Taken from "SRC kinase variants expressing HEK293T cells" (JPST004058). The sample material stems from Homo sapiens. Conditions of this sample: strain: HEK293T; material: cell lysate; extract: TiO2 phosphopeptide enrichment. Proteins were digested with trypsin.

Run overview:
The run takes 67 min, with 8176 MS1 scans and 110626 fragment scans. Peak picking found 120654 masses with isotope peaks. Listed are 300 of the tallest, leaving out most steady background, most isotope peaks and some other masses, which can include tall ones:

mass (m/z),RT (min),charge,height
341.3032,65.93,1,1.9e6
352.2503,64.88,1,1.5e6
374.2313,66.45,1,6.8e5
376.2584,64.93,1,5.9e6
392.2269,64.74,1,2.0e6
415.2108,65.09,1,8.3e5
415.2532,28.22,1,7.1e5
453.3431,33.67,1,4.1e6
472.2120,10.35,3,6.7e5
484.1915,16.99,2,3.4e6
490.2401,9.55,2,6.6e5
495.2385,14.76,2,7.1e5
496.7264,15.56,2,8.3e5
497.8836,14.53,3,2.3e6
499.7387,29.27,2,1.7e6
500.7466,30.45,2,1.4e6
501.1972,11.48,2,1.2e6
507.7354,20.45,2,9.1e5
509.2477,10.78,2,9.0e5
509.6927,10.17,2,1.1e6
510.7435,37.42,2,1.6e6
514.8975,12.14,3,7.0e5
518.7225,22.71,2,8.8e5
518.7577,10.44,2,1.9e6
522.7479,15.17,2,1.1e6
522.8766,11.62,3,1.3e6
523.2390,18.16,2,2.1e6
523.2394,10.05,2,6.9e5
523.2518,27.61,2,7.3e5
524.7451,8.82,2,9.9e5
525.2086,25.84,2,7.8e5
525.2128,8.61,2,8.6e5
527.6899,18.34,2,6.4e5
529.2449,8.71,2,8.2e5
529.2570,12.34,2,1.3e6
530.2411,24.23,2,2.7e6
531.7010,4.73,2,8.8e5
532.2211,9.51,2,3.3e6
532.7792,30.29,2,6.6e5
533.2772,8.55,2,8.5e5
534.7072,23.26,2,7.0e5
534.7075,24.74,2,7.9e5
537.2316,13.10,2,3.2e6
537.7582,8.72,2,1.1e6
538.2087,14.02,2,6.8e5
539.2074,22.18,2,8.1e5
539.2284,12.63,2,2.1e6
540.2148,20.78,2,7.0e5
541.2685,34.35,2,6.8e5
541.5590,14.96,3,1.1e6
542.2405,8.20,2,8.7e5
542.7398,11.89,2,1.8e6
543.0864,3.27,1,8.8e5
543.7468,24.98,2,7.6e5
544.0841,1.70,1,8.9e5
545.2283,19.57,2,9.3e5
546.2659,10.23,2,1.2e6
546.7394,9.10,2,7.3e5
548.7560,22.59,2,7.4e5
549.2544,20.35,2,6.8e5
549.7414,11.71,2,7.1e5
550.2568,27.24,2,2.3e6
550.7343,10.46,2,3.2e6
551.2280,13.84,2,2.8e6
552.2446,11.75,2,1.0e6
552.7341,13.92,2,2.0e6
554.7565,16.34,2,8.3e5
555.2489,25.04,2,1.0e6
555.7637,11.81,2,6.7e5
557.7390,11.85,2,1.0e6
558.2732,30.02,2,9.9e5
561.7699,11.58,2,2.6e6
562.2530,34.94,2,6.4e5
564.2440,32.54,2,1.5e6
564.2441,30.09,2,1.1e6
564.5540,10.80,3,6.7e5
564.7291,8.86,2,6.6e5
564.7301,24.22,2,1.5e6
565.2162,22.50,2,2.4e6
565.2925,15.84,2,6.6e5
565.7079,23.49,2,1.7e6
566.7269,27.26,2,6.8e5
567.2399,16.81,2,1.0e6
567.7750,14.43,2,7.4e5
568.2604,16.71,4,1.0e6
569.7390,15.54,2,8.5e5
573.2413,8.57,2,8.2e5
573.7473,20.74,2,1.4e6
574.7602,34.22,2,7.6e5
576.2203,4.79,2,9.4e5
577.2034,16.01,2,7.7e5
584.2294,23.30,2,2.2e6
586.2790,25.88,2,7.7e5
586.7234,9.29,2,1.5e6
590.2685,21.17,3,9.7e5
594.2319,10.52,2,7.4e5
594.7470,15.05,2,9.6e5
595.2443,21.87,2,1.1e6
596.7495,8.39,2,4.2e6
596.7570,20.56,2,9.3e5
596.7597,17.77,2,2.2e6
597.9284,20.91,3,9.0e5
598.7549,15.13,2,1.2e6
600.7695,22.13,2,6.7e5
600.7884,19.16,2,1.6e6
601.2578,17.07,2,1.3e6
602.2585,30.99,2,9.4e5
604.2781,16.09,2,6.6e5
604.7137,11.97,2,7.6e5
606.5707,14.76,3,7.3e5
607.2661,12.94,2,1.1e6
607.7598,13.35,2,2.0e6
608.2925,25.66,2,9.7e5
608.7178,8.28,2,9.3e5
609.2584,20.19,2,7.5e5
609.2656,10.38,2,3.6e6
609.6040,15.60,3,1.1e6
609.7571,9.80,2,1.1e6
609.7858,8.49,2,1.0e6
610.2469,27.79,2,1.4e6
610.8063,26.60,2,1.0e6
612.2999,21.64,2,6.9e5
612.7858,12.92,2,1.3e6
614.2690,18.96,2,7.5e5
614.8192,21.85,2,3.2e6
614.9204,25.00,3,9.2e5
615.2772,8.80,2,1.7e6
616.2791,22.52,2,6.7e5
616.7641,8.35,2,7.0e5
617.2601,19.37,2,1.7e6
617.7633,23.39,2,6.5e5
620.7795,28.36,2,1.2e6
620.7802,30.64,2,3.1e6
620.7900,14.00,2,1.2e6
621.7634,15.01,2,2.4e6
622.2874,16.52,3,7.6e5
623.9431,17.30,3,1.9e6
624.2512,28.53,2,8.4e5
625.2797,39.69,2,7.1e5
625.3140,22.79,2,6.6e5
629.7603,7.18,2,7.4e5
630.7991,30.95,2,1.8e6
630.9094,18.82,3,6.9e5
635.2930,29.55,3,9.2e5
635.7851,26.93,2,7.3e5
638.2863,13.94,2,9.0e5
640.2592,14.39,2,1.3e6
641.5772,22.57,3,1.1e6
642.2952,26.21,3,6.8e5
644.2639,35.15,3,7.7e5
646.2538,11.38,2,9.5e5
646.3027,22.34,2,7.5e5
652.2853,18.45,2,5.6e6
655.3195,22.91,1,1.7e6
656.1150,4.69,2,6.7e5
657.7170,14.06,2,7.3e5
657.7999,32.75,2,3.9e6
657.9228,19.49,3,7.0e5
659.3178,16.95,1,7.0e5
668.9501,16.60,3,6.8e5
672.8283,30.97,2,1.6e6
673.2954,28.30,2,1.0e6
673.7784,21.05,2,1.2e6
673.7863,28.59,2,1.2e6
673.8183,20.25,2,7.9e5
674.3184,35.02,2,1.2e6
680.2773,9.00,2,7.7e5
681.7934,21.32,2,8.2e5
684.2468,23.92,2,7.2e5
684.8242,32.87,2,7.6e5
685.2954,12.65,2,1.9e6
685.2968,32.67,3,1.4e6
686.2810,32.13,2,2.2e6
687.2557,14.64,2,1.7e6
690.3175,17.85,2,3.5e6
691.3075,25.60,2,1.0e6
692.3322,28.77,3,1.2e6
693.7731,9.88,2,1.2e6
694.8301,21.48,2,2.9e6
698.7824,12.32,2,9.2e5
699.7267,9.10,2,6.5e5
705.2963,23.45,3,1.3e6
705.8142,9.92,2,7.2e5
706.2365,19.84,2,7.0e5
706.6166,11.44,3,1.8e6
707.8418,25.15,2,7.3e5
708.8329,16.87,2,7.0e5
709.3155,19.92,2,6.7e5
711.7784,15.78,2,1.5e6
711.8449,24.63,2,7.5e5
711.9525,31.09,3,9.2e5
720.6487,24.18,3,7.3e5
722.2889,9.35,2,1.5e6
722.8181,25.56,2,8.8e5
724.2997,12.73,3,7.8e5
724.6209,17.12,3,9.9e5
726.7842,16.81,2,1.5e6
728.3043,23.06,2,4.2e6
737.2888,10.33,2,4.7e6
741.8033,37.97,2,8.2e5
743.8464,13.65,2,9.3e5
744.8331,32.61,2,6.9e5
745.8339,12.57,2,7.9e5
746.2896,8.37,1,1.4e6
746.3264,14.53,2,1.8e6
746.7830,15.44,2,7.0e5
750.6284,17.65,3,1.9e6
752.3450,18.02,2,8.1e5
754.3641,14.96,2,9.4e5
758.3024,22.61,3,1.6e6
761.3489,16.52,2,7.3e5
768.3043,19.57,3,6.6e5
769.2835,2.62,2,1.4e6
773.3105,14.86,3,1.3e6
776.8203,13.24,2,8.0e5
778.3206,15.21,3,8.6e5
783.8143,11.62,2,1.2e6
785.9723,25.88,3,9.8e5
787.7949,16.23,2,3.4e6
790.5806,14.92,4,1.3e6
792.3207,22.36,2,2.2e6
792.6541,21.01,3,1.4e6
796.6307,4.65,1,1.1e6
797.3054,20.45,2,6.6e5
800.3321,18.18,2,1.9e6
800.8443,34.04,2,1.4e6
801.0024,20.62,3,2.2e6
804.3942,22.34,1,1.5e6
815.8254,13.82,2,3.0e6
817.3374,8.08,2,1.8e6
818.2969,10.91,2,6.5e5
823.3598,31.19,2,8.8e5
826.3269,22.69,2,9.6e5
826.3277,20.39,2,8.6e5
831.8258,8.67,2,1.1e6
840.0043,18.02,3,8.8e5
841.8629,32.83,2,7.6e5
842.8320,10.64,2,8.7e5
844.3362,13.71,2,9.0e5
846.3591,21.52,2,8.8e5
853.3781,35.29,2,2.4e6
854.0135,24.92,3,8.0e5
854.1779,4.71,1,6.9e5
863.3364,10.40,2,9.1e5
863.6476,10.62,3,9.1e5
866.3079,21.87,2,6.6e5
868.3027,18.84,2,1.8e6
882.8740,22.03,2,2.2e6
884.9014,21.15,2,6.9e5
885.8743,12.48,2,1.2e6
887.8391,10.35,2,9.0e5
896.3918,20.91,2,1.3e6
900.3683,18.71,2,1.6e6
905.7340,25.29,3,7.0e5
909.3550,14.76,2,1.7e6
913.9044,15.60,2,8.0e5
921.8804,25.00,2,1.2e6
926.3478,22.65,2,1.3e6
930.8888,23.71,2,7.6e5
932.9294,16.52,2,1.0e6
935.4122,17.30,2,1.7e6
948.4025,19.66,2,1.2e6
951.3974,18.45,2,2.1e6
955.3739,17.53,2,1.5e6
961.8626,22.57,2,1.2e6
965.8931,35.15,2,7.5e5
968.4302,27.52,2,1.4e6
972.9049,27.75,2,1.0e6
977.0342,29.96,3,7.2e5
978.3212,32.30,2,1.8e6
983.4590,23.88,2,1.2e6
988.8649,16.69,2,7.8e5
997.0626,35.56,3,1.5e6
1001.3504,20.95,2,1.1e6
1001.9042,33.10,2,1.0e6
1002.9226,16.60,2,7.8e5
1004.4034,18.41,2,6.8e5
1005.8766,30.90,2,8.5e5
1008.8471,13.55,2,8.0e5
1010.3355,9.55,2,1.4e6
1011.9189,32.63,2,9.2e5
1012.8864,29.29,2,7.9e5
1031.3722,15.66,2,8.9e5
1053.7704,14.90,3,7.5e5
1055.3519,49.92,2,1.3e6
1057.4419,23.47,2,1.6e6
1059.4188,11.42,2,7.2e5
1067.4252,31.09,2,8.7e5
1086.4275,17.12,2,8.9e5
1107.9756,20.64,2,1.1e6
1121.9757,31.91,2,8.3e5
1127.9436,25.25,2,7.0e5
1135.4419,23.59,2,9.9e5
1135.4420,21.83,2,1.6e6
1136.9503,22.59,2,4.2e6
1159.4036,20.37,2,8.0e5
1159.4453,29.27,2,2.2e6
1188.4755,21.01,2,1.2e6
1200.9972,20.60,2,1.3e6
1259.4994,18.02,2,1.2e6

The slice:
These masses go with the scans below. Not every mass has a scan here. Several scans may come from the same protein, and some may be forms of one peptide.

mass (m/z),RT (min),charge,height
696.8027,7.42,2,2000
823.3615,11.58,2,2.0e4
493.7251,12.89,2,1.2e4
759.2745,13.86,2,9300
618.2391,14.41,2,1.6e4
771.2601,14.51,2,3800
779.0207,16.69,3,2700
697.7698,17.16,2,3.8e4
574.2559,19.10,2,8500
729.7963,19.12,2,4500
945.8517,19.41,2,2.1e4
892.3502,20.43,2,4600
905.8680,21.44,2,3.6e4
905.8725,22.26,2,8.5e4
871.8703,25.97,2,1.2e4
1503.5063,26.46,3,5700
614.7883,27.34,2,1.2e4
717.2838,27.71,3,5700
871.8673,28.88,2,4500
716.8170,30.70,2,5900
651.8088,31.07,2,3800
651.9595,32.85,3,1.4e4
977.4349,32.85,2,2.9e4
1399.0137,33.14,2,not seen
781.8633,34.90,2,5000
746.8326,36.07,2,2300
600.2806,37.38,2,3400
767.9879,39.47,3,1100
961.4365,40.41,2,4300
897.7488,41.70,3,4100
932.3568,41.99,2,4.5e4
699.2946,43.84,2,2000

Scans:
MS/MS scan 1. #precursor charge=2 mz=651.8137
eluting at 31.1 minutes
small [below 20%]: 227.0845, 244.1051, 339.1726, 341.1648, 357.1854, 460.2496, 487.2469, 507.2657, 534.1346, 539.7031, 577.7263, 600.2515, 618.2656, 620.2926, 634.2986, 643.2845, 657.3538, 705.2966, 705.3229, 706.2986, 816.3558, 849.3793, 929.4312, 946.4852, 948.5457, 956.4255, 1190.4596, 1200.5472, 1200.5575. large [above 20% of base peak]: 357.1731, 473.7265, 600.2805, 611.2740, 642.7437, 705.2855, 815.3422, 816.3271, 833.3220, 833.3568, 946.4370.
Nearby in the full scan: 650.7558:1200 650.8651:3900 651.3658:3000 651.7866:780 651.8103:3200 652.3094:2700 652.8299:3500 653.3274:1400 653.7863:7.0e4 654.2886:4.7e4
Fragment annotation:
mz,ion
357.1731,b3+
473.7265,y7++
600.2515,y4-H2O+
618.2656,y4+
705.2966,y5+
815.3422,y6-H2O+
816.3271,y6-NH3+
833.3568,y6+
946.4370,y7+
Candidate peptides:
1. NEIIQSY(+79.97)LSR (0.85)

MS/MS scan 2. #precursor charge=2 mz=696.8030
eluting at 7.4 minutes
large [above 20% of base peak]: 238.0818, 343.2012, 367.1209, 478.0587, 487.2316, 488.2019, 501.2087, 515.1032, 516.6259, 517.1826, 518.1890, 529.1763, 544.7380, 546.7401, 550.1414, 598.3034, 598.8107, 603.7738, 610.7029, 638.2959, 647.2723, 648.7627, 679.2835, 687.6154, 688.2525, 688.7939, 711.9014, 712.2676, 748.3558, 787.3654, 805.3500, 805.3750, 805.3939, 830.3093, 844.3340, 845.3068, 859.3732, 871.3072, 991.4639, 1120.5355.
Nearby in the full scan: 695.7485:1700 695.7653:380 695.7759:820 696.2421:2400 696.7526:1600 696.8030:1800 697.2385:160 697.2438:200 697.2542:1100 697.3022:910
Fragment annotation:
mz,ion
517.1826,b5+
603.7738,y11++
748.3558,y6+
787.3654,y7-H2O+
805.3750,y7+
Candidate peptides:
1. GESENAGTNQETR (0.90)

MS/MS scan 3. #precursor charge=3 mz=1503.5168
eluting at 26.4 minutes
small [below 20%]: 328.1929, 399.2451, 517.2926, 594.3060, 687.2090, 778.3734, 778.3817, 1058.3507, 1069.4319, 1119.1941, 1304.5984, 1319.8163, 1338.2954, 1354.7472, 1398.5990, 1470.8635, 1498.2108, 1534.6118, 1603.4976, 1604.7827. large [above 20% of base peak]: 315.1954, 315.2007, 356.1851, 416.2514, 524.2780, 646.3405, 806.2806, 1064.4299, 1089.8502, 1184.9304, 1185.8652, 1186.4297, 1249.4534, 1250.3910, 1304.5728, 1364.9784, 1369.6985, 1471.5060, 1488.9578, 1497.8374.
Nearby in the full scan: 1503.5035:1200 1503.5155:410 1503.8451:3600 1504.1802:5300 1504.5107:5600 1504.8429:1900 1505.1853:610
Fragment annotation: no ion series assigned
Candidate peptides: unassigned

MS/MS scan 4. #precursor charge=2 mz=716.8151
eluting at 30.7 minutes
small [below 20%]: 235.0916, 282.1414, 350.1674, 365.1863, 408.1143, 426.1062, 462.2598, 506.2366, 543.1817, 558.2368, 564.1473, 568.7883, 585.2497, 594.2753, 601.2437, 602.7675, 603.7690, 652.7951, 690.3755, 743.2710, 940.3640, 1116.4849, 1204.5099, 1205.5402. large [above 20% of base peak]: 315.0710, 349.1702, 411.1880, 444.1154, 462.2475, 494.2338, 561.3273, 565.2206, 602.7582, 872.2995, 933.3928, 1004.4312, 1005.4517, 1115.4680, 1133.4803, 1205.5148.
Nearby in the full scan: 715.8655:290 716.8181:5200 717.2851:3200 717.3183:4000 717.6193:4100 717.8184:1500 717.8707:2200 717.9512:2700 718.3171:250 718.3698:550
Fragment annotation:
mz,ion
282.1414,b3-H2O+
315.0710,internal AY(+79.97)
349.1702,y3+
411.1880,b4-H2O+
426.1062,internal EAY(+79.97)-H2O
444.1154,internal EAY(+79.97)
462.2598,y4+
543.1817,internal AY(+79.97)EV
558.2368,y9-H2O++
561.3273,y5+
602.7582,y10++
690.3755,y6+
743.2710,b6+
872.2995,b7+
933.3928,y7+
1004.4312,y8+
1115.4680,y9-H2O+
1133.4803,y9+
1204.5099,y10+
Candidate peptides:
1. EVAEAY(+79.97)EVLSDK (0.99)

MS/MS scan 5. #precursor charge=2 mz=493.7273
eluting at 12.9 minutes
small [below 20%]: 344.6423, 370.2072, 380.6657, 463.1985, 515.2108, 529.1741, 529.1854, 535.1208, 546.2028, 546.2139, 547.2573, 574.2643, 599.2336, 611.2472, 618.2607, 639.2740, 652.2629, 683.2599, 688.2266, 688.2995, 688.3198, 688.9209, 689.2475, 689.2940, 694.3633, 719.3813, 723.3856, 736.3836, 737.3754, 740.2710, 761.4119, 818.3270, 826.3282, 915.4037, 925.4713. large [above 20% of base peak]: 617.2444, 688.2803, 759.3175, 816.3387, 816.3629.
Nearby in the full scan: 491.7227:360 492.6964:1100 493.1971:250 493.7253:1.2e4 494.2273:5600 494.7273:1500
Fragment annotation:
mz,ion
344.6423,y6++
370.2072,b5+
529.1854,y4-NH3+
546.2028,y4+
617.2444,y5+
688.2803,y6+
759.3175,y7+
816.3387,y8+
915.4037,y9+
Candidate peptides:
1. AVGAAAY(+79.97)GAR (0.99)

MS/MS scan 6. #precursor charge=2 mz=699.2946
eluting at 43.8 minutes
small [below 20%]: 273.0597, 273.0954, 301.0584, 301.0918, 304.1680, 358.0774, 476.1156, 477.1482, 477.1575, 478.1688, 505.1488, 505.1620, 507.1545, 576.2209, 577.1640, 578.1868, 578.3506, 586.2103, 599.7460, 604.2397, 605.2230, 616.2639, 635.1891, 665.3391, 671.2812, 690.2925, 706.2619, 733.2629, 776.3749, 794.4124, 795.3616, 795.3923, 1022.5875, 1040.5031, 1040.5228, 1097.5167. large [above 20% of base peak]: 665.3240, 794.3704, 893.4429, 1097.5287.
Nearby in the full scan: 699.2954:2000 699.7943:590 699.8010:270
Fragment annotation:
mz,ion
273.0597,a2+
301.0584,b2+
304.1680,internal GFV
358.0774,b3+
477.1575,a4+
505.1488,b4+
586.2103,b5-H2O+
665.3240,y5+
690.2925,parent-H2O++
733.2629,b6+
794.3704,y6+
893.4429,y7+
1040.5031,y8+
1097.5287,y9+
Candidate peptides:
1. GY(+79.97)GFVEFDDLR (0.99)

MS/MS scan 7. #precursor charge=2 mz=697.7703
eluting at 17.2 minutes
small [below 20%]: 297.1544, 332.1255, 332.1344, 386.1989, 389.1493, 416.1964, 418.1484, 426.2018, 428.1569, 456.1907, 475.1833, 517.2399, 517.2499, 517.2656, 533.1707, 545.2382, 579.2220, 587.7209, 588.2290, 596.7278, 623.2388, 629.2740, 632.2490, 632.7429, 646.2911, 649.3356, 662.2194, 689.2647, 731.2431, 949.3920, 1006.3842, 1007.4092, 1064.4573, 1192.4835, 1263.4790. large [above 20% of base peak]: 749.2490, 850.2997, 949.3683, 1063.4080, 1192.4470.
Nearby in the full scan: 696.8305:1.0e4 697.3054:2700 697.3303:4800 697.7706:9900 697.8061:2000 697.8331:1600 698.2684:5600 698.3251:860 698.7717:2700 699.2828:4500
Fragment annotation:
mz,ion
332.1255,b3+
389.1493,b4+
418.1484,y2+
428.1569,b5-H2O+
475.1833,y7++
517.2399,a6+
533.1707,y3+
545.2382,b6+
587.7209,y10-H2O++
596.7278,y10++
623.2388,y11-H2O++
632.2490,y11++
646.2911,b7+
662.2194,y4+
689.2647,parent-NH3++
731.2431,y5-H2O+
749.2490,y5+
850.2997,y6+
949.3683,y7+
1006.3842,y8+
1063.4080,y9+
1192.4470,y10+
1263.4790,y11+
Candidate peptides:
1. MAEGGVTSEDY(+79.97)R (0.99)

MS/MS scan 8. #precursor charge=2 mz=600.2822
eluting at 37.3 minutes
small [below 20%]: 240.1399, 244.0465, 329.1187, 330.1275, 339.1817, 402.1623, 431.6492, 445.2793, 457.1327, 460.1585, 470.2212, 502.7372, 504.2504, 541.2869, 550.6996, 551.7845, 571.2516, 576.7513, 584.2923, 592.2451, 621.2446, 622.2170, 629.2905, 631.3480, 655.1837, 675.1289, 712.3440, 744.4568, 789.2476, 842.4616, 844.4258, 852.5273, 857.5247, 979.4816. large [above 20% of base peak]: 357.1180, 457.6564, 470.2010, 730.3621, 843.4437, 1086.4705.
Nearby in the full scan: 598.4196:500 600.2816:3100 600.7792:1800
Fragment annotation:
mz,ion
357.1180,b2+
470.2010,b3+
504.2504,y4+
584.2923,y5-NH3+
712.3440,y6-H2O+
730.3621,y6+
843.4437,y7+
1086.4705,y8+
Candidate peptides:
1. IY(+79.97)LEPPTMR (0.99)

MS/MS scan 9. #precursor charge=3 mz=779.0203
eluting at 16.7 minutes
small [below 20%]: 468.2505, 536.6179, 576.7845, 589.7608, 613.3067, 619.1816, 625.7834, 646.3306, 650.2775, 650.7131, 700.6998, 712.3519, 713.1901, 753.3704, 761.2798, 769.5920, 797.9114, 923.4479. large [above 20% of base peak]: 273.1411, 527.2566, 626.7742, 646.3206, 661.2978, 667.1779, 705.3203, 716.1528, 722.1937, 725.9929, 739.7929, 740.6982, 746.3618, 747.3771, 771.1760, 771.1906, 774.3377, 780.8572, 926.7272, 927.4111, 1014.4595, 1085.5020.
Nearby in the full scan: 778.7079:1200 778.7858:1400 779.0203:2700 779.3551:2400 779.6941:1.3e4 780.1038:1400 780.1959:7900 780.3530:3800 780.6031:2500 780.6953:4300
Fragment annotation:
mz,ion
527.2566,b9-H3PO4++
576.7845,b10-H3PO4++
625.7834,b10++
661.2978,b11++
746.3618,parent-H3PO4+++
927.4111,y8+
1014.4595,y9+
1085.5020,y10+
Candidate peptides:
1. RNS(+79.97)RTEEPTVASESVENGHR (0.25)
2. RNSRTEEPT(+79.97)VASESVENGHR (0.25)
3. RNSRT(+79.97)EEPTVASESVENGHR (0.10)

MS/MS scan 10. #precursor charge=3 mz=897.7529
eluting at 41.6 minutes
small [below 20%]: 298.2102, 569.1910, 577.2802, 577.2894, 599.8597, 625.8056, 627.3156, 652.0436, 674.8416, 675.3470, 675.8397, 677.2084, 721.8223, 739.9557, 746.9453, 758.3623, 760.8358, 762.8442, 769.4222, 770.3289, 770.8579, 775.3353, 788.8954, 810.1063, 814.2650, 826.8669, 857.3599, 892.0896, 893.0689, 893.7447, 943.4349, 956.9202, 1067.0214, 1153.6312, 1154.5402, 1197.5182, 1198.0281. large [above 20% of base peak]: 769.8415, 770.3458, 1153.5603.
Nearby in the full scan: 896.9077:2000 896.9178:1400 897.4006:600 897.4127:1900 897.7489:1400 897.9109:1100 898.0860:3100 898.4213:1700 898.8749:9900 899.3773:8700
Fragment annotation:
mz,ion
298.2102,b3+
577.2894,b11++
625.8056,b12++
760.8358,y12-H2O++
769.8415,y12++
770.3458,y12++ isotope
826.8669,y13++
892.0896,parent-NH3+++
956.9202,b17-NH3++
1153.5603,b11+
1197.5182,y20++
1198.0281,y20++ isotope
Candidate peptides:
1. LALPGHAESYNPPPEY(+79.97)LLSEEER (0.55)

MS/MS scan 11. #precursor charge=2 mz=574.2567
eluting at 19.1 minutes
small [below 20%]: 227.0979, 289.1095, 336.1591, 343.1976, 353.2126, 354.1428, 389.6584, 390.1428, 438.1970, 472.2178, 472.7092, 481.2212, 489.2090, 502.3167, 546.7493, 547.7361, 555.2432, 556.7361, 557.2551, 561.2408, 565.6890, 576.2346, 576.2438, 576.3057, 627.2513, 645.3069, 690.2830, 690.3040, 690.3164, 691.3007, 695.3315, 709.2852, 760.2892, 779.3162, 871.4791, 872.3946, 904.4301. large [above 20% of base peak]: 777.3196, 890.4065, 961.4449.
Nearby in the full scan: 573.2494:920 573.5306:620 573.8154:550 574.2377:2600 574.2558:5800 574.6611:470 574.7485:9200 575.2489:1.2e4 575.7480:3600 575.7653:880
Fragment annotation:
mz,ion
390.1428,y2+
472.2178,y8-H2O++
472.7092,y8-NH3++
481.2212,y8++
489.2090,y3+
555.2432,b6-NH3+
576.2438,y4+
690.2830,y5+
760.2892,y6-NH3+
777.3196,y6+
872.3946,y7-H2O+
890.4065,y7+
961.4449,y8+
Candidate peptides:
1. GEALSNSVY(+79.97)K (0.99)

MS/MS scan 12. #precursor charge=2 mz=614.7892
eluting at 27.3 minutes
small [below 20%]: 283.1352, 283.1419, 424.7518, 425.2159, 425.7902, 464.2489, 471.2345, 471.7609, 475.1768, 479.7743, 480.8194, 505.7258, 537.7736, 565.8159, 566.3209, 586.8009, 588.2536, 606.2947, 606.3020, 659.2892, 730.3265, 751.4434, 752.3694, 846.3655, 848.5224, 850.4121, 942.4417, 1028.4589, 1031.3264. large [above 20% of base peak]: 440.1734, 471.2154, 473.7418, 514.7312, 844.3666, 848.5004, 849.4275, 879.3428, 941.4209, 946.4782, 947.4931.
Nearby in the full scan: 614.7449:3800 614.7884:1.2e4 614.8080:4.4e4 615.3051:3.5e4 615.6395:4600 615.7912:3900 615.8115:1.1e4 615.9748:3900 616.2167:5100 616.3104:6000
Fragment annotation:
mz,ion
283.1419,internal PGGA
471.2154,y9++
475.1768,y3+
505.7258,y10-H2O++
514.7312,y10++
588.2536,y4+
659.2892,y5+
730.3265,y6+
844.3666,y8+
941.4209,y9+
1028.4589,y10+
Candidate peptides:
1. SLSPGGAALGY(+79.97)R (0.99)

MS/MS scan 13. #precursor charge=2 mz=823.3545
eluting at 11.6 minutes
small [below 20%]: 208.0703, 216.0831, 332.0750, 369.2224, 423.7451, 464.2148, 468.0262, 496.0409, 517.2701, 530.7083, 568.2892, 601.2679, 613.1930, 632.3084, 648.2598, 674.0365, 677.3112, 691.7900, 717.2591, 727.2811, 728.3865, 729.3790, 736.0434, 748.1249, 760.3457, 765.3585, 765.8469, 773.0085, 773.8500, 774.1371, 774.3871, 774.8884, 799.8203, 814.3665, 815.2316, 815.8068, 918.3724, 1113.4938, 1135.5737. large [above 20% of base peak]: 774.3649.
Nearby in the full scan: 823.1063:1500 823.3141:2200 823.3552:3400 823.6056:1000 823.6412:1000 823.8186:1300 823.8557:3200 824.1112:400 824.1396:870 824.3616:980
Fragment annotation:
mz,ion
369.2224,y3+
517.2701,y10++
613.1930,b5+
632.3084,y12++
727.2811,b14-H2O++
774.3649,parent-H3PO4++
Candidate peptides:
1. S(+79.97)SQETPAHSSGQPPR (0.45)
2. SS(+79.97)QETPAHSSGQPPR (0.05)

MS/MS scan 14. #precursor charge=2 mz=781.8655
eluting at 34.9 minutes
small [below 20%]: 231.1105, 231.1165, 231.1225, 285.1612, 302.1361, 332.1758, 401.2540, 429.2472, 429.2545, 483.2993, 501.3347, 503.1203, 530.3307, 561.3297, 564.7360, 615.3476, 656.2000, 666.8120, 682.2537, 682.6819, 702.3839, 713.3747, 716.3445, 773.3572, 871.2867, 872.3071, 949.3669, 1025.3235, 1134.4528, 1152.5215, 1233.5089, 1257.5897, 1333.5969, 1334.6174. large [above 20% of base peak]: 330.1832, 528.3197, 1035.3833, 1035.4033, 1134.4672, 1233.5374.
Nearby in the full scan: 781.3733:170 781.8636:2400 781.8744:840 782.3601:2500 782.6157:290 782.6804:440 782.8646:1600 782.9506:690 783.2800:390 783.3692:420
Fragment annotation:
mz,ion
231.1165,b2+
302.1361,internal VSD
330.1832,b3+
429.2545,b4+
528.3197,b5+
615.3476,b6+
666.8120,y11++
716.3445,y12++
773.3572,parent-NH3++
1035.4033,y8+
1134.4672,y9+
1233.5374,y10+
Candidate peptides:
1. MVVVVSDDY(+79.97)LQSK (0.98)

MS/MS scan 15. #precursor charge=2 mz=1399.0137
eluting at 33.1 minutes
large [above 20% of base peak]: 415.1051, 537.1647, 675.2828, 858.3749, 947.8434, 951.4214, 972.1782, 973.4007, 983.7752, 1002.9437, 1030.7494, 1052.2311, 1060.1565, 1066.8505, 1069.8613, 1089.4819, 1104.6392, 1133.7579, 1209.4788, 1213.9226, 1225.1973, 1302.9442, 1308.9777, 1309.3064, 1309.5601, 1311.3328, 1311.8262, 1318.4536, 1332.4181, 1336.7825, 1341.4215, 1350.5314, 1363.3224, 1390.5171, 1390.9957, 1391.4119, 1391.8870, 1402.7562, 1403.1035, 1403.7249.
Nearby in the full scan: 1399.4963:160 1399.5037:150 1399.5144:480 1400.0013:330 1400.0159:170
Fragment annotation:
mz,ion
858.3749,y8+
947.8434,y16++
973.4007,y9+
1390.5171,parent-NH3++
Candidate peptides:
1. GAYGGGYGGYDDY(+79.97)NGYNDGYGFGSDR (0.25)
2. GAYGGGYGGY(+79.97)DDYNGYNDGYGFGSDR (0.10)
3. GAYGGGY(+79.97)GGYDDYNGYNDGYGFGSDR (0.10)
4. GAYGGGYGGYDDYNGY(+79.97)NDGYGFGSDR (0.05)

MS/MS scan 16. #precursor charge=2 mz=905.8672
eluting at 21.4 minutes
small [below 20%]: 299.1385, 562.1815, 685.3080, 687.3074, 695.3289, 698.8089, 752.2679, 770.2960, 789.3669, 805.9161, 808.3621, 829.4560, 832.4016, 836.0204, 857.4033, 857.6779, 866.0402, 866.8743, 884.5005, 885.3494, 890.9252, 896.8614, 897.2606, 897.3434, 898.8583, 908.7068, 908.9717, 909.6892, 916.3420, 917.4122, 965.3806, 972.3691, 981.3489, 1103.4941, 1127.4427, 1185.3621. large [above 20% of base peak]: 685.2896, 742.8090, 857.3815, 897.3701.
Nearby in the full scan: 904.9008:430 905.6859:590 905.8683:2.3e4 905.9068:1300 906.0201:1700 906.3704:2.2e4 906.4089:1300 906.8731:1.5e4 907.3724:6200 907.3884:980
Fragment annotation:
mz,ion
299.1385,a2+
685.2896,b5+
742.8090,y13++
752.2679,y6+
896.8614,parent-H2O++
897.3434,parent-NH3++
897.3701,parent-H2O++ isotope
972.3691,y8+
Candidate peptides:
1. YYDSRPGGYGY(+79.97)GYGR (0.40)
2. YYDSRPGGYGYGY(+79.97)GR (0.40)
3. YYDSRPGGY(+79.97)GYGYGR (0.10)

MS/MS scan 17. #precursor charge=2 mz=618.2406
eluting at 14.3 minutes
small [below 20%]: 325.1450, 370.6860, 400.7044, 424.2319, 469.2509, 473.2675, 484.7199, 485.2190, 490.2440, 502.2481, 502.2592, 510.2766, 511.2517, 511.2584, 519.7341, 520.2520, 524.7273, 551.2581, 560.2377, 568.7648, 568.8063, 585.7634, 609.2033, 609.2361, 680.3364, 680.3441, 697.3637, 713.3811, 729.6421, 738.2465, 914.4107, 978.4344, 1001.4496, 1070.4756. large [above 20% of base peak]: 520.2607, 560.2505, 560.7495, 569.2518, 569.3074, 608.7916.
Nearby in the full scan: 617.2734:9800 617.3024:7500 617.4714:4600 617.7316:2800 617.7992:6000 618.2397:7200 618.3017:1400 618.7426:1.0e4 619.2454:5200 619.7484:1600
Fragment annotation:
mz,ion
473.2675,y5-H3PO4+
569.2518,parent-H3PO4++
609.2361,parent-H2O++
680.3364,b7-H3PO4+
Candidate peptides:
1. HS(+79.97)SSVSLSS(+79.97)GK (0.15)
2. HS(+79.97)SSVSLS(+79.97)SGK (0.10)
3. HSSSVS(+79.97)LSS(+79.97)GK (0.10)
4. HSSSVS(+79.97)LS(+79.97)SGK (0.05)

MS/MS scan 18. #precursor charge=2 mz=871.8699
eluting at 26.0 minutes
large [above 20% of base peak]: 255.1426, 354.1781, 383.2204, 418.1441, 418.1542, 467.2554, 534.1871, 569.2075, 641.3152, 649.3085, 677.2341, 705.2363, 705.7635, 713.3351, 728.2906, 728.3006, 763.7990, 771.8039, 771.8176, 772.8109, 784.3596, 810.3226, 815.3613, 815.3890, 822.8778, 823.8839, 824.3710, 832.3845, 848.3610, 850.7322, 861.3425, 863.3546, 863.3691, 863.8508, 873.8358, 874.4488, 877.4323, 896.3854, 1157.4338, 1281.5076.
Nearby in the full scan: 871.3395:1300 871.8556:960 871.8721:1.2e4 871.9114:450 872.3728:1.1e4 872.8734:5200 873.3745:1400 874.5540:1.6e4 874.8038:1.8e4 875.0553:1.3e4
Fragment annotation:
mz,ion
418.1441,y2+
641.3152,b8+
728.2906,y12++
771.8039,y13++
822.8778,parent-H3PO4++
863.3546,parent-NH3++
863.8508,parent-NH3++ isotope
Candidate peptides:
1. SLSPGGAALGY(+79.97)RDY(+79.97)R (0.90)

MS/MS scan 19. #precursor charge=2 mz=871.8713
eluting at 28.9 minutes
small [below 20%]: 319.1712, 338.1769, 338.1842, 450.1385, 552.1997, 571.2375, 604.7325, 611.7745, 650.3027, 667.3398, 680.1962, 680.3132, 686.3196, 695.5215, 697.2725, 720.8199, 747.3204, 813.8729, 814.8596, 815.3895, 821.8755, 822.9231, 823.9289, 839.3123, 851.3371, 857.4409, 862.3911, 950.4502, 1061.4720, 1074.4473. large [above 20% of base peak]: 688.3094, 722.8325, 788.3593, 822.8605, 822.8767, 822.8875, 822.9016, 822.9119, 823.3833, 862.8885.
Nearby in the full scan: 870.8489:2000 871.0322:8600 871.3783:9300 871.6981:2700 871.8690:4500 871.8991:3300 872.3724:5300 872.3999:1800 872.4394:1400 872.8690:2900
Fragment annotation:
mz,ion
338.1842,y2+
688.3094,y12++
722.8325,y13-H2O++
788.3593,y14++
822.8767,parent-H3PO4++
Candidate peptides:
1. S(+79.97)LSPGGAALGY(+79.97)RDYR (0.35)
2. SLS(+79.97)PGGAALGY(+79.97)RDYR (0.15)
3. S(+79.97)LSPGGAALGYRDY(+79.97)R (0.05)

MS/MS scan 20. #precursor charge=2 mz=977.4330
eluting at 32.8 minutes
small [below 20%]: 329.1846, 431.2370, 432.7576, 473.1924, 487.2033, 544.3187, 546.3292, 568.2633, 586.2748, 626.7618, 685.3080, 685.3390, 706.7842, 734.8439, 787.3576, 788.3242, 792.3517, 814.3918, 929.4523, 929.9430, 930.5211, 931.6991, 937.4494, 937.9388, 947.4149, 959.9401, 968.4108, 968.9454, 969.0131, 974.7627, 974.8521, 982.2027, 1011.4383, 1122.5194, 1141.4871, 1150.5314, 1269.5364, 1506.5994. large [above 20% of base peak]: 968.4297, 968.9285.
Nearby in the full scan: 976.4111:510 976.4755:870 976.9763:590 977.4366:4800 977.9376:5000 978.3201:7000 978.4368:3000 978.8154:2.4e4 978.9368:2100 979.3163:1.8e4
Fragment annotation:
mz,ion
431.2370,y3+
487.2033,b4+
544.3187,y4+
568.2633,b5-H2O+
586.2748,b5+
626.7618,y9-NH3++
685.3390,b6+
787.3576,y5+
814.3918,b7+
968.4297,parent-H2O++
968.9285,parent-NH3++
1011.4383,y7+
1269.5364,y9+
Candidate peptides:
1. EELDVVEESHY(+79.97)IQQR (0.98)

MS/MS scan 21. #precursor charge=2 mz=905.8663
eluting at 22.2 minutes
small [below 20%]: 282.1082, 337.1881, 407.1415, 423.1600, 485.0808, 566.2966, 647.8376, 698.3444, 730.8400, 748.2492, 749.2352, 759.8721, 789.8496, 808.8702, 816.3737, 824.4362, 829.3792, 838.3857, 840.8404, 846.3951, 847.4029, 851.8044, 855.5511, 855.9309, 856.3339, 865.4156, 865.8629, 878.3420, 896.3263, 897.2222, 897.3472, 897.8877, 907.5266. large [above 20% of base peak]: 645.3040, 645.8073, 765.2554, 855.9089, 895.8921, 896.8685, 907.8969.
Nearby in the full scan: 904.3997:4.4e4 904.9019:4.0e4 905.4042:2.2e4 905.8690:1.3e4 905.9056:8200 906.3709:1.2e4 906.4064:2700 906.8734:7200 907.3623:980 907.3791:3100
Fragment annotation:
mz,ion
645.3040,y12++
645.8073,y12++ isotope
765.2554,b5+
896.8685,parent-H2O++
897.3472,parent-NH3++
Candidate peptides:
1. YY(+79.97)DSRPGGYGYGYGR (0.40)
2. Y(+79.97)YDSRPGGYGYGYGR (0.20)

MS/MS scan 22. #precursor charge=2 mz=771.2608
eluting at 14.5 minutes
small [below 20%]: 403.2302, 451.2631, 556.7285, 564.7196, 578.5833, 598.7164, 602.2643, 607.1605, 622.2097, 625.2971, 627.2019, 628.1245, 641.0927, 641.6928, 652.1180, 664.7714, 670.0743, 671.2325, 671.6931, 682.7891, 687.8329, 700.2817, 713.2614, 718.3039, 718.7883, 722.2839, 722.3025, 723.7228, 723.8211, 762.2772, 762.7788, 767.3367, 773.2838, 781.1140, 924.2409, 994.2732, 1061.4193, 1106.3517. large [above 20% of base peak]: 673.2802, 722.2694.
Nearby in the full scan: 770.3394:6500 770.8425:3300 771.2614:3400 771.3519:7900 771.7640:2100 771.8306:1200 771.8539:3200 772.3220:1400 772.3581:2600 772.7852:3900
Fragment annotation:
mz,ion
451.2631,b4+
602.2643,y6-H3PO4+
622.2097,y11-H3PO4++
722.2694,parent-H3PO4++
924.2409,y8+
1106.3517,y10-H3PO4+
Candidate peptides:
1. ISHLS(+79.97)GS(+79.97)GS(+79.97)GDER (0.75)

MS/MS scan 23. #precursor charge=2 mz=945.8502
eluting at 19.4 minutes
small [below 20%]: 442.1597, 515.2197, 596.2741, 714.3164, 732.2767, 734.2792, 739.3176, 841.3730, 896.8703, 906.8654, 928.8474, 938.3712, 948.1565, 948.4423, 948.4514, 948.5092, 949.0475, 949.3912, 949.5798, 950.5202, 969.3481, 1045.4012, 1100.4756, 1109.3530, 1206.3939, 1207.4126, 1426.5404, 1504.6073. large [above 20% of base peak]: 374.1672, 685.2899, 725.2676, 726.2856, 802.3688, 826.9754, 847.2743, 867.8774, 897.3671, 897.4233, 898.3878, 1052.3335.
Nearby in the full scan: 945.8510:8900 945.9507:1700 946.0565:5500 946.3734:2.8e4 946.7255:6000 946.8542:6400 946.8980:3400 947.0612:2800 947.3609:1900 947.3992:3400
Fragment annotation:
mz,ion
442.1597,b3+
685.2899,b5+
725.2676,y12++
896.8703,parent-H3PO4++
897.3671,parent-H3PO4++ isotope
1052.3335,y8+
1109.3530,y9+
1206.3939,y10+
Candidate peptides:
1. YYDSRPGGY(+79.97)GY(+79.97)GYGR (0.35)
2. YYDSRPGGY(+79.97)GYGY(+79.97)GR (0.30)
3. YYDSRPGGYGY(+79.97)GY(+79.97)GR (0.25)

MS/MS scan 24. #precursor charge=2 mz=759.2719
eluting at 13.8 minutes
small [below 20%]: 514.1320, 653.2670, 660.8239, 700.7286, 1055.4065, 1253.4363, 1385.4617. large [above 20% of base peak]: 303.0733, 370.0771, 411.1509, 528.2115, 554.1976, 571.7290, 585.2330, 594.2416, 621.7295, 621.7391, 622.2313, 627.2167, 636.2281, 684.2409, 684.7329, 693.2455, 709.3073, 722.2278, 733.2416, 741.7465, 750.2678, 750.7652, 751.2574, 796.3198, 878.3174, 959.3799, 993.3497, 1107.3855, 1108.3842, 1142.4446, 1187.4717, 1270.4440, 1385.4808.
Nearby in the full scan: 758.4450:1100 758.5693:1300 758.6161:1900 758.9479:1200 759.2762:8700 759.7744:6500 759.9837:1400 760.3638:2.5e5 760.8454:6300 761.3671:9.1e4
Fragment annotation:
mz,ion
303.0733,a2+
370.0771,b3-H2O+
411.1509,y3+
528.2115,y8-H2O++
554.1976,b9++
585.2330,y10-H2O++
594.2416,y10++
627.2167,b10-NH3++
684.2409,b11-H2O++
684.7329,b11-NH3++
693.2455,b11++
722.2278,b6+
750.2678,parent-H2O++
750.7652,parent-NH3++
796.3198,y6+
878.3174,b7+
959.3799,y7+
993.3497,b8+
1055.4065,y8-H2O+
1107.3855,b9+
1187.4717,y10+
1253.4363,b10-NH3+
1270.4440,b10+
1385.4808,b11+
Candidate peptides:
1. Y(+79.97)SGGNYRDNYDN (0.99)

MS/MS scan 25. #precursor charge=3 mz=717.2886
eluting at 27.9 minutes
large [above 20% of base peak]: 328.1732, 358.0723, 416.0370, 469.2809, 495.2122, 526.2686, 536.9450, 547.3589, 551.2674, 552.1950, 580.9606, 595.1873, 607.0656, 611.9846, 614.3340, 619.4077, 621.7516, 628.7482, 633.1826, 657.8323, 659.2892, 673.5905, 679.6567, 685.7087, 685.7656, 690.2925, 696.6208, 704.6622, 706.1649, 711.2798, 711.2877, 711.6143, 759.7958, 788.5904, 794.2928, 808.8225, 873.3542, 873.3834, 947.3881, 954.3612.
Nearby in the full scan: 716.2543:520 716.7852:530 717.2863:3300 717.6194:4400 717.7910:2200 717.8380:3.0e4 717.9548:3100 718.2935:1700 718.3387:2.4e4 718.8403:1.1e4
Fragment annotation:
mz,ion
495.2122,y9++
685.7656,y12++
711.2877,parent-H2O+++
711.6143,parent-NH3+++
808.8225,y14++
873.3542,y15++
Candidate peptides:
1. QEFEVM(+15.99)EDHAGTY(+79.97)GLGDR (0.60)

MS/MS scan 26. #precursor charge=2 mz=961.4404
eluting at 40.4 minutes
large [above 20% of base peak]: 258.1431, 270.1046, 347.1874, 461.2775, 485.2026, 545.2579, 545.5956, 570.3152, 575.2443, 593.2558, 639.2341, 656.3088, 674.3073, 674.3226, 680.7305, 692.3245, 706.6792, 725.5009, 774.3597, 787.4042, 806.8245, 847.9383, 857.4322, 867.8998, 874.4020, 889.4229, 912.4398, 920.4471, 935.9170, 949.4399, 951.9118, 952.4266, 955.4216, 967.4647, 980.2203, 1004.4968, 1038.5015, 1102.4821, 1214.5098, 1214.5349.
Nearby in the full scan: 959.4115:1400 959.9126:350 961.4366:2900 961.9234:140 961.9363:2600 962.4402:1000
Fragment annotation:
mz,ion
258.1431,y2-H2O+
347.1874,y3+
575.2443,b6-H2O+
593.2558,b6+
656.3088,y11-H2O++
674.3073,b7-H2O+
692.3245,b7+
774.3597,y13++
857.4322,y8-H3PO4+
912.4398,parent-H3PO4++
949.4399,b9-H2O+
952.4266,parent-H2O++
955.4216,y8+
967.4647,b9+
1004.4968,y9-H3PO4+
1038.5015,b10+
1102.4821,y9+
Candidate peptides:
1. STGEAFVQFAS(+79.97)QEIAEK (0.90)

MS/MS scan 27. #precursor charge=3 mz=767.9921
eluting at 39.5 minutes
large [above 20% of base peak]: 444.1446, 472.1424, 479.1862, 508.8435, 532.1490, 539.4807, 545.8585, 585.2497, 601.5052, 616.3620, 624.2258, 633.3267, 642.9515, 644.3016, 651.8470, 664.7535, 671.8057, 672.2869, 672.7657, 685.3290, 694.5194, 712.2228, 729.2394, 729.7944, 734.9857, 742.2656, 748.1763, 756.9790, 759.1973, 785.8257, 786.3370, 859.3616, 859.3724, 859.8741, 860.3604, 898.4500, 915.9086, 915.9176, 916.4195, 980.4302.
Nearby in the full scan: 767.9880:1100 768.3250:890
Fragment annotation:
mz,ion
444.1446,a3+
472.1424,b3+
785.8257,y15++
859.3724,y16++
859.8741,y16++ isotope
915.9086,y17++
980.4302,y18++
Candidate peptides:
1. Y(+79.97)VELFLNSTAGASGGAY(+79.97)EHR (0.35)
2. Y(+79.97)VELFLNSTAGAS(+79.97)GGAYEHR (0.20)

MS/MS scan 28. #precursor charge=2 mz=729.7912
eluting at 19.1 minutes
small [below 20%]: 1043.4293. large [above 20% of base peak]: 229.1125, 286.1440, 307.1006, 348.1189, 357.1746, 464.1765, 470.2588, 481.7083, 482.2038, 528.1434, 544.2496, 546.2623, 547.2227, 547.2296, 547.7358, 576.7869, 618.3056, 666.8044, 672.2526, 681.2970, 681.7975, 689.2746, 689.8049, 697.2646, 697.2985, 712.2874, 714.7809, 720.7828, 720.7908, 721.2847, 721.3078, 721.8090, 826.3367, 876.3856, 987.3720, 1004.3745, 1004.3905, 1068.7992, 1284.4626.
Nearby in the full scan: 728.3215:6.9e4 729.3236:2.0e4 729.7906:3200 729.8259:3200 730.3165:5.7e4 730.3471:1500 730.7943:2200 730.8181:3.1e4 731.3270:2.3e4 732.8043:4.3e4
Fragment annotation:
mz,ion
348.1189,b3-H2O+
481.7083,y7++
547.2296,y8++
672.2526,y4-NH3+
689.2746,y4+
720.7828,parent-H2O++
721.2847,parent-NH3++
1284.4626,b10+
Candidate peptides:
1. YSDMSSVY(+79.97)RDR (0.90)

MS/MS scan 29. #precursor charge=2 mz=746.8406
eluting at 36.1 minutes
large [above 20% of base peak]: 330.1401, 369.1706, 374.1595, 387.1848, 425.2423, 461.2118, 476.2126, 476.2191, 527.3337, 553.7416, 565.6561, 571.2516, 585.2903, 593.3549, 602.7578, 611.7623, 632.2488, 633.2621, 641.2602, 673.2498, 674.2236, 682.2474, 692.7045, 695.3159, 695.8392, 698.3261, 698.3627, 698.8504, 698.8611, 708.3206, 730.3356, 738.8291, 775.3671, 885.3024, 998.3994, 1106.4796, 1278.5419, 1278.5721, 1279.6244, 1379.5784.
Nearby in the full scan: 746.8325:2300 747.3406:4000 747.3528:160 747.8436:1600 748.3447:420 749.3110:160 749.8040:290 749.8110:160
Fragment annotation:
mz,ion
369.1706,b4-H2O+
387.1848,b4+
425.2423,internal PDVL
553.7416,y8++
682.2474,y4+
698.3261,b7+
1106.4796,y8+
1278.5419,y10+
1379.5784,y11+
Candidate peptides:
1. LTGDPDVLEY(+79.97)YK (0.65)
2. LTGDPDVLEYY(+79.97)K (0.20)

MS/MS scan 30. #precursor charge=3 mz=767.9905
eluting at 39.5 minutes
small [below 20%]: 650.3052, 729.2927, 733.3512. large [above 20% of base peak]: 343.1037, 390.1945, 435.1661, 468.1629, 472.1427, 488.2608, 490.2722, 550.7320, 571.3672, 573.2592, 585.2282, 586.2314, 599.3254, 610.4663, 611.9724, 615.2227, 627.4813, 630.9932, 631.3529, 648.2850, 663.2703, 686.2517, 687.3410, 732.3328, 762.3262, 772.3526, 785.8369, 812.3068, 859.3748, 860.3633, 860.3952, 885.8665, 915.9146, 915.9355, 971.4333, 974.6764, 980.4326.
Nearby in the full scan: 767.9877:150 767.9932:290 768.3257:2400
Fragment annotation:
mz,ion
343.1037,b2+
435.1661,y7++
472.1427,b3+
585.2282,b4+
663.2703,y13-H2O++
729.2927,y14++
762.3262,parent-NH3+++
785.8369,y15++
812.3068,y6+
859.3748,y16++
915.9146,y17++
971.4333,y18-H2O++
980.4326,y18++
Candidate peptides:
1. Y(+79.97)VELFLNSTAGASGGAY(+79.97)EHR (0.90)

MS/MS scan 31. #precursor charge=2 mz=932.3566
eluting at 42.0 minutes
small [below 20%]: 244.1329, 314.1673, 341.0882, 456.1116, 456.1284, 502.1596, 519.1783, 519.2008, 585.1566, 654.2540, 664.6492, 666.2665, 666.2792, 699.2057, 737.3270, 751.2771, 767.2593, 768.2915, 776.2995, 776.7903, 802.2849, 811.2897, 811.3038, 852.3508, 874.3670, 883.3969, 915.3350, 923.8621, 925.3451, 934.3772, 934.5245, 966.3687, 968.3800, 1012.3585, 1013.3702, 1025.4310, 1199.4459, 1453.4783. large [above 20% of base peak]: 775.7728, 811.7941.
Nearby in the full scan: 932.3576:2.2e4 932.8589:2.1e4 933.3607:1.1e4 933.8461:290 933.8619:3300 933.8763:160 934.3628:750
Fragment annotation:
mz,ion
314.1673,b3+
341.0882,internal PY(+79.97)
519.2008,y3+
585.1566,internal PY(+79.97)DE
654.2540,b5+
666.2665,y4+
699.2057,internal PY(+79.97)DEN
751.2771,b6-H2O+
767.2593,y10-NH3++
775.7728,y10++
802.2849,y11-H2O++
811.2897,y11++
811.7941,y11++ isotope
852.3508,y5+
966.3687,y6+
1012.3585,b8+
1453.4783,y9+
Candidate peptides:
1. ELAPY(+79.97)DENWFY(+79.97)TR (0.98)

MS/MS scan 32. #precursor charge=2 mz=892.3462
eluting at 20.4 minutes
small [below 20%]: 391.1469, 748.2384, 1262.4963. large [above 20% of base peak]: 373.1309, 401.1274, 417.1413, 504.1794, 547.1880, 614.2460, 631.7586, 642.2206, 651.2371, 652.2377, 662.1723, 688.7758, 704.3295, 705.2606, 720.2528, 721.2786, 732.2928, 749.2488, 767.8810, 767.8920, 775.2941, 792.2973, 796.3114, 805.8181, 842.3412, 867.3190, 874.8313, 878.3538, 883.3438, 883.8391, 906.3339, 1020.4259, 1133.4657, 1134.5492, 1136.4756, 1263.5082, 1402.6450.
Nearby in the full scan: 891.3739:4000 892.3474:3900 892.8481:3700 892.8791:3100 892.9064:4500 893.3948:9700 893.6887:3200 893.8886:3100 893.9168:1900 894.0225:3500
Fragment annotation:
mz,ion
373.1309,b4-H2O+
391.1469,b4+
504.1794,b5-H2O+
631.7586,y10++
651.2371,b6+
688.7758,y11-NH3++
705.2606,y5+
732.2928,y12-NH3++
748.2384,b7-NH3+
792.2973,y6+
796.3114,y13-H2O++
878.3538,b8+
883.3438,parent-H2O++
883.8391,parent-NH3++
906.3339,y7+
1133.4657,y9+
1262.4963,y10+
Candidate peptides:
1. SSESMENINSGY(+79.97)ETR (0.90)

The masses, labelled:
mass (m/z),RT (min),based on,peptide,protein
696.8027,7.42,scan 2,GESENAGTNQETR,SRSF4
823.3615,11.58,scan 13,S(+79.97)SQETPAHSSGQPPR (only a guess),"SMARCAL1, if the peptide is right"
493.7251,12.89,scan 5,AVGAAAY(+79.97)GAR,HECA
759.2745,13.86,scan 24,Y(+79.97)SGGNYRDNYDN,RBM3
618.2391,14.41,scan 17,HS(+79.97)SSVSLSS(+79.97)GK (only a guess),"SLAIN1, if the peptide is right"
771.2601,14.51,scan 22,ISHLS(+79.97)GS(+79.97)GS(+79.97)GDER (uncertain),"RBM15, if the peptide is right"
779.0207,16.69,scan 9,RNS(+79.97)RTEEPTVASESVENGHR (only a guess),"NCOA6, if the peptide is right"
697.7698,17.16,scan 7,MAEGGVTSEDY(+79.97)R,ATXN3
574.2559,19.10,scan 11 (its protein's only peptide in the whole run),GEALSNSVY(+79.97)K,ZCCHC24 (rests on one peptide)
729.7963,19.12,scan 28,YSDMSSVY(+79.97)RDR,BMP2K
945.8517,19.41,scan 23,YYDSRPGGY(+79.97)GY(+79.97)GYGR (site uncertain),RBM3
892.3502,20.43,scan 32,SSESMENINSGY(+79.97)ETR,KMT2E
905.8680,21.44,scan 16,YYDSRPGGYGY(+79.97)GYGR (site uncertain),RBM3
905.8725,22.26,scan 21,YY(+79.97)DSRPGGYGYGYGR (only a guess),"RBM3, if the peptide is right"
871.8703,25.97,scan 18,SLSPGGAALGY(+79.97)RDY(+79.97)R,RBM15
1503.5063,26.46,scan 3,not assigned,-
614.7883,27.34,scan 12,SLSPGGAALGY(+79.97)R,RBM15
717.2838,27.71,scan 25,QEFEVM(+15.99)EDHAGTY(+79.97)GLGDR (uncertain),"MAPT, if the peptide is right"
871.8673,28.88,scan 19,S(+79.97)LSPGGAALGY(+79.97)RDYR (only a guess),"RBM15, if the peptide is right"
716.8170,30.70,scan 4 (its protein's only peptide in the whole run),EVAEAY(+79.97)EVLSDK,DNAJB2 (rests on one peptide)
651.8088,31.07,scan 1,NEIIQSY(+79.97)LSR,MED26
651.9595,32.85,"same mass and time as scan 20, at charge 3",EELDVVEESHY(+79.97)IQQR,ERCC6L
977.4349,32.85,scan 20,EELDVVEESHY(+79.97)IQQR,ERCC6L
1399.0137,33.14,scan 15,GAYGGGYGGYDDY(+79.97)NGYNDGYGFGSDR (only a guess),"HNRNPH1, if the peptide is right"
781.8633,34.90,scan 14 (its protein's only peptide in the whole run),MVVVVSDDY(+79.97)LQSK,MYD88 (rests on one peptide)
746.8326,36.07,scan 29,LTGDPDVLEY(+79.97)YK (site uncertain),GAB1
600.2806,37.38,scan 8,IY(+79.97)LEPPTMR,GOLPH3L
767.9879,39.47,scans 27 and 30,Y(+79.97)VELFLNSTAGASGGAY(+79.97)EHR,HNRNPH1
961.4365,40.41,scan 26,STGEAFVQFAS(+79.97)QEIAEK,HNRNPH1 (or a close relative)
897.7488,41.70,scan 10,LALPGHAESYNPPPEY(+79.97)LLSEEER (uncertain),"BOP1, if the peptide is right"
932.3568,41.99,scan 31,ELAPY(+79.97)DENWFY(+79.97)TR,RPS19
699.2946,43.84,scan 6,GY(+79.97)GFVEFDDLR,SRSF4

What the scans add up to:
- Scans 2 and 6: 2 peptides of Serine/arginine-rich splicing factor 4 (SRSF4, Q08170). These scans cover residues 36-46 and 429-441 of its 494 residues.
- Scans 12 and 18: 2 peptides of RNA-binding protein 15 (RBM15, Q96T37). These scans cover residues 292-306 of its 977 residues. Scans 19 and 22 may belong here too.
- Scans 16, 23 and 24: 2 peptides of RNA-binding protein 3 (RBM3, P98179). These scans cover residues 117-131 and 146-157 of its 157 residues. Scan 21 may belong here too.
- Scans 26 and 30: 2 peptides of Heterogeneous nuclear ribonucleoprotein H (HNRNPH1, P31943). These scans cover residues 151-167 and 356-375 of its 449 residues. 1 of the peptides could also come from a close relative. Scans 15 and 27 may belong here too.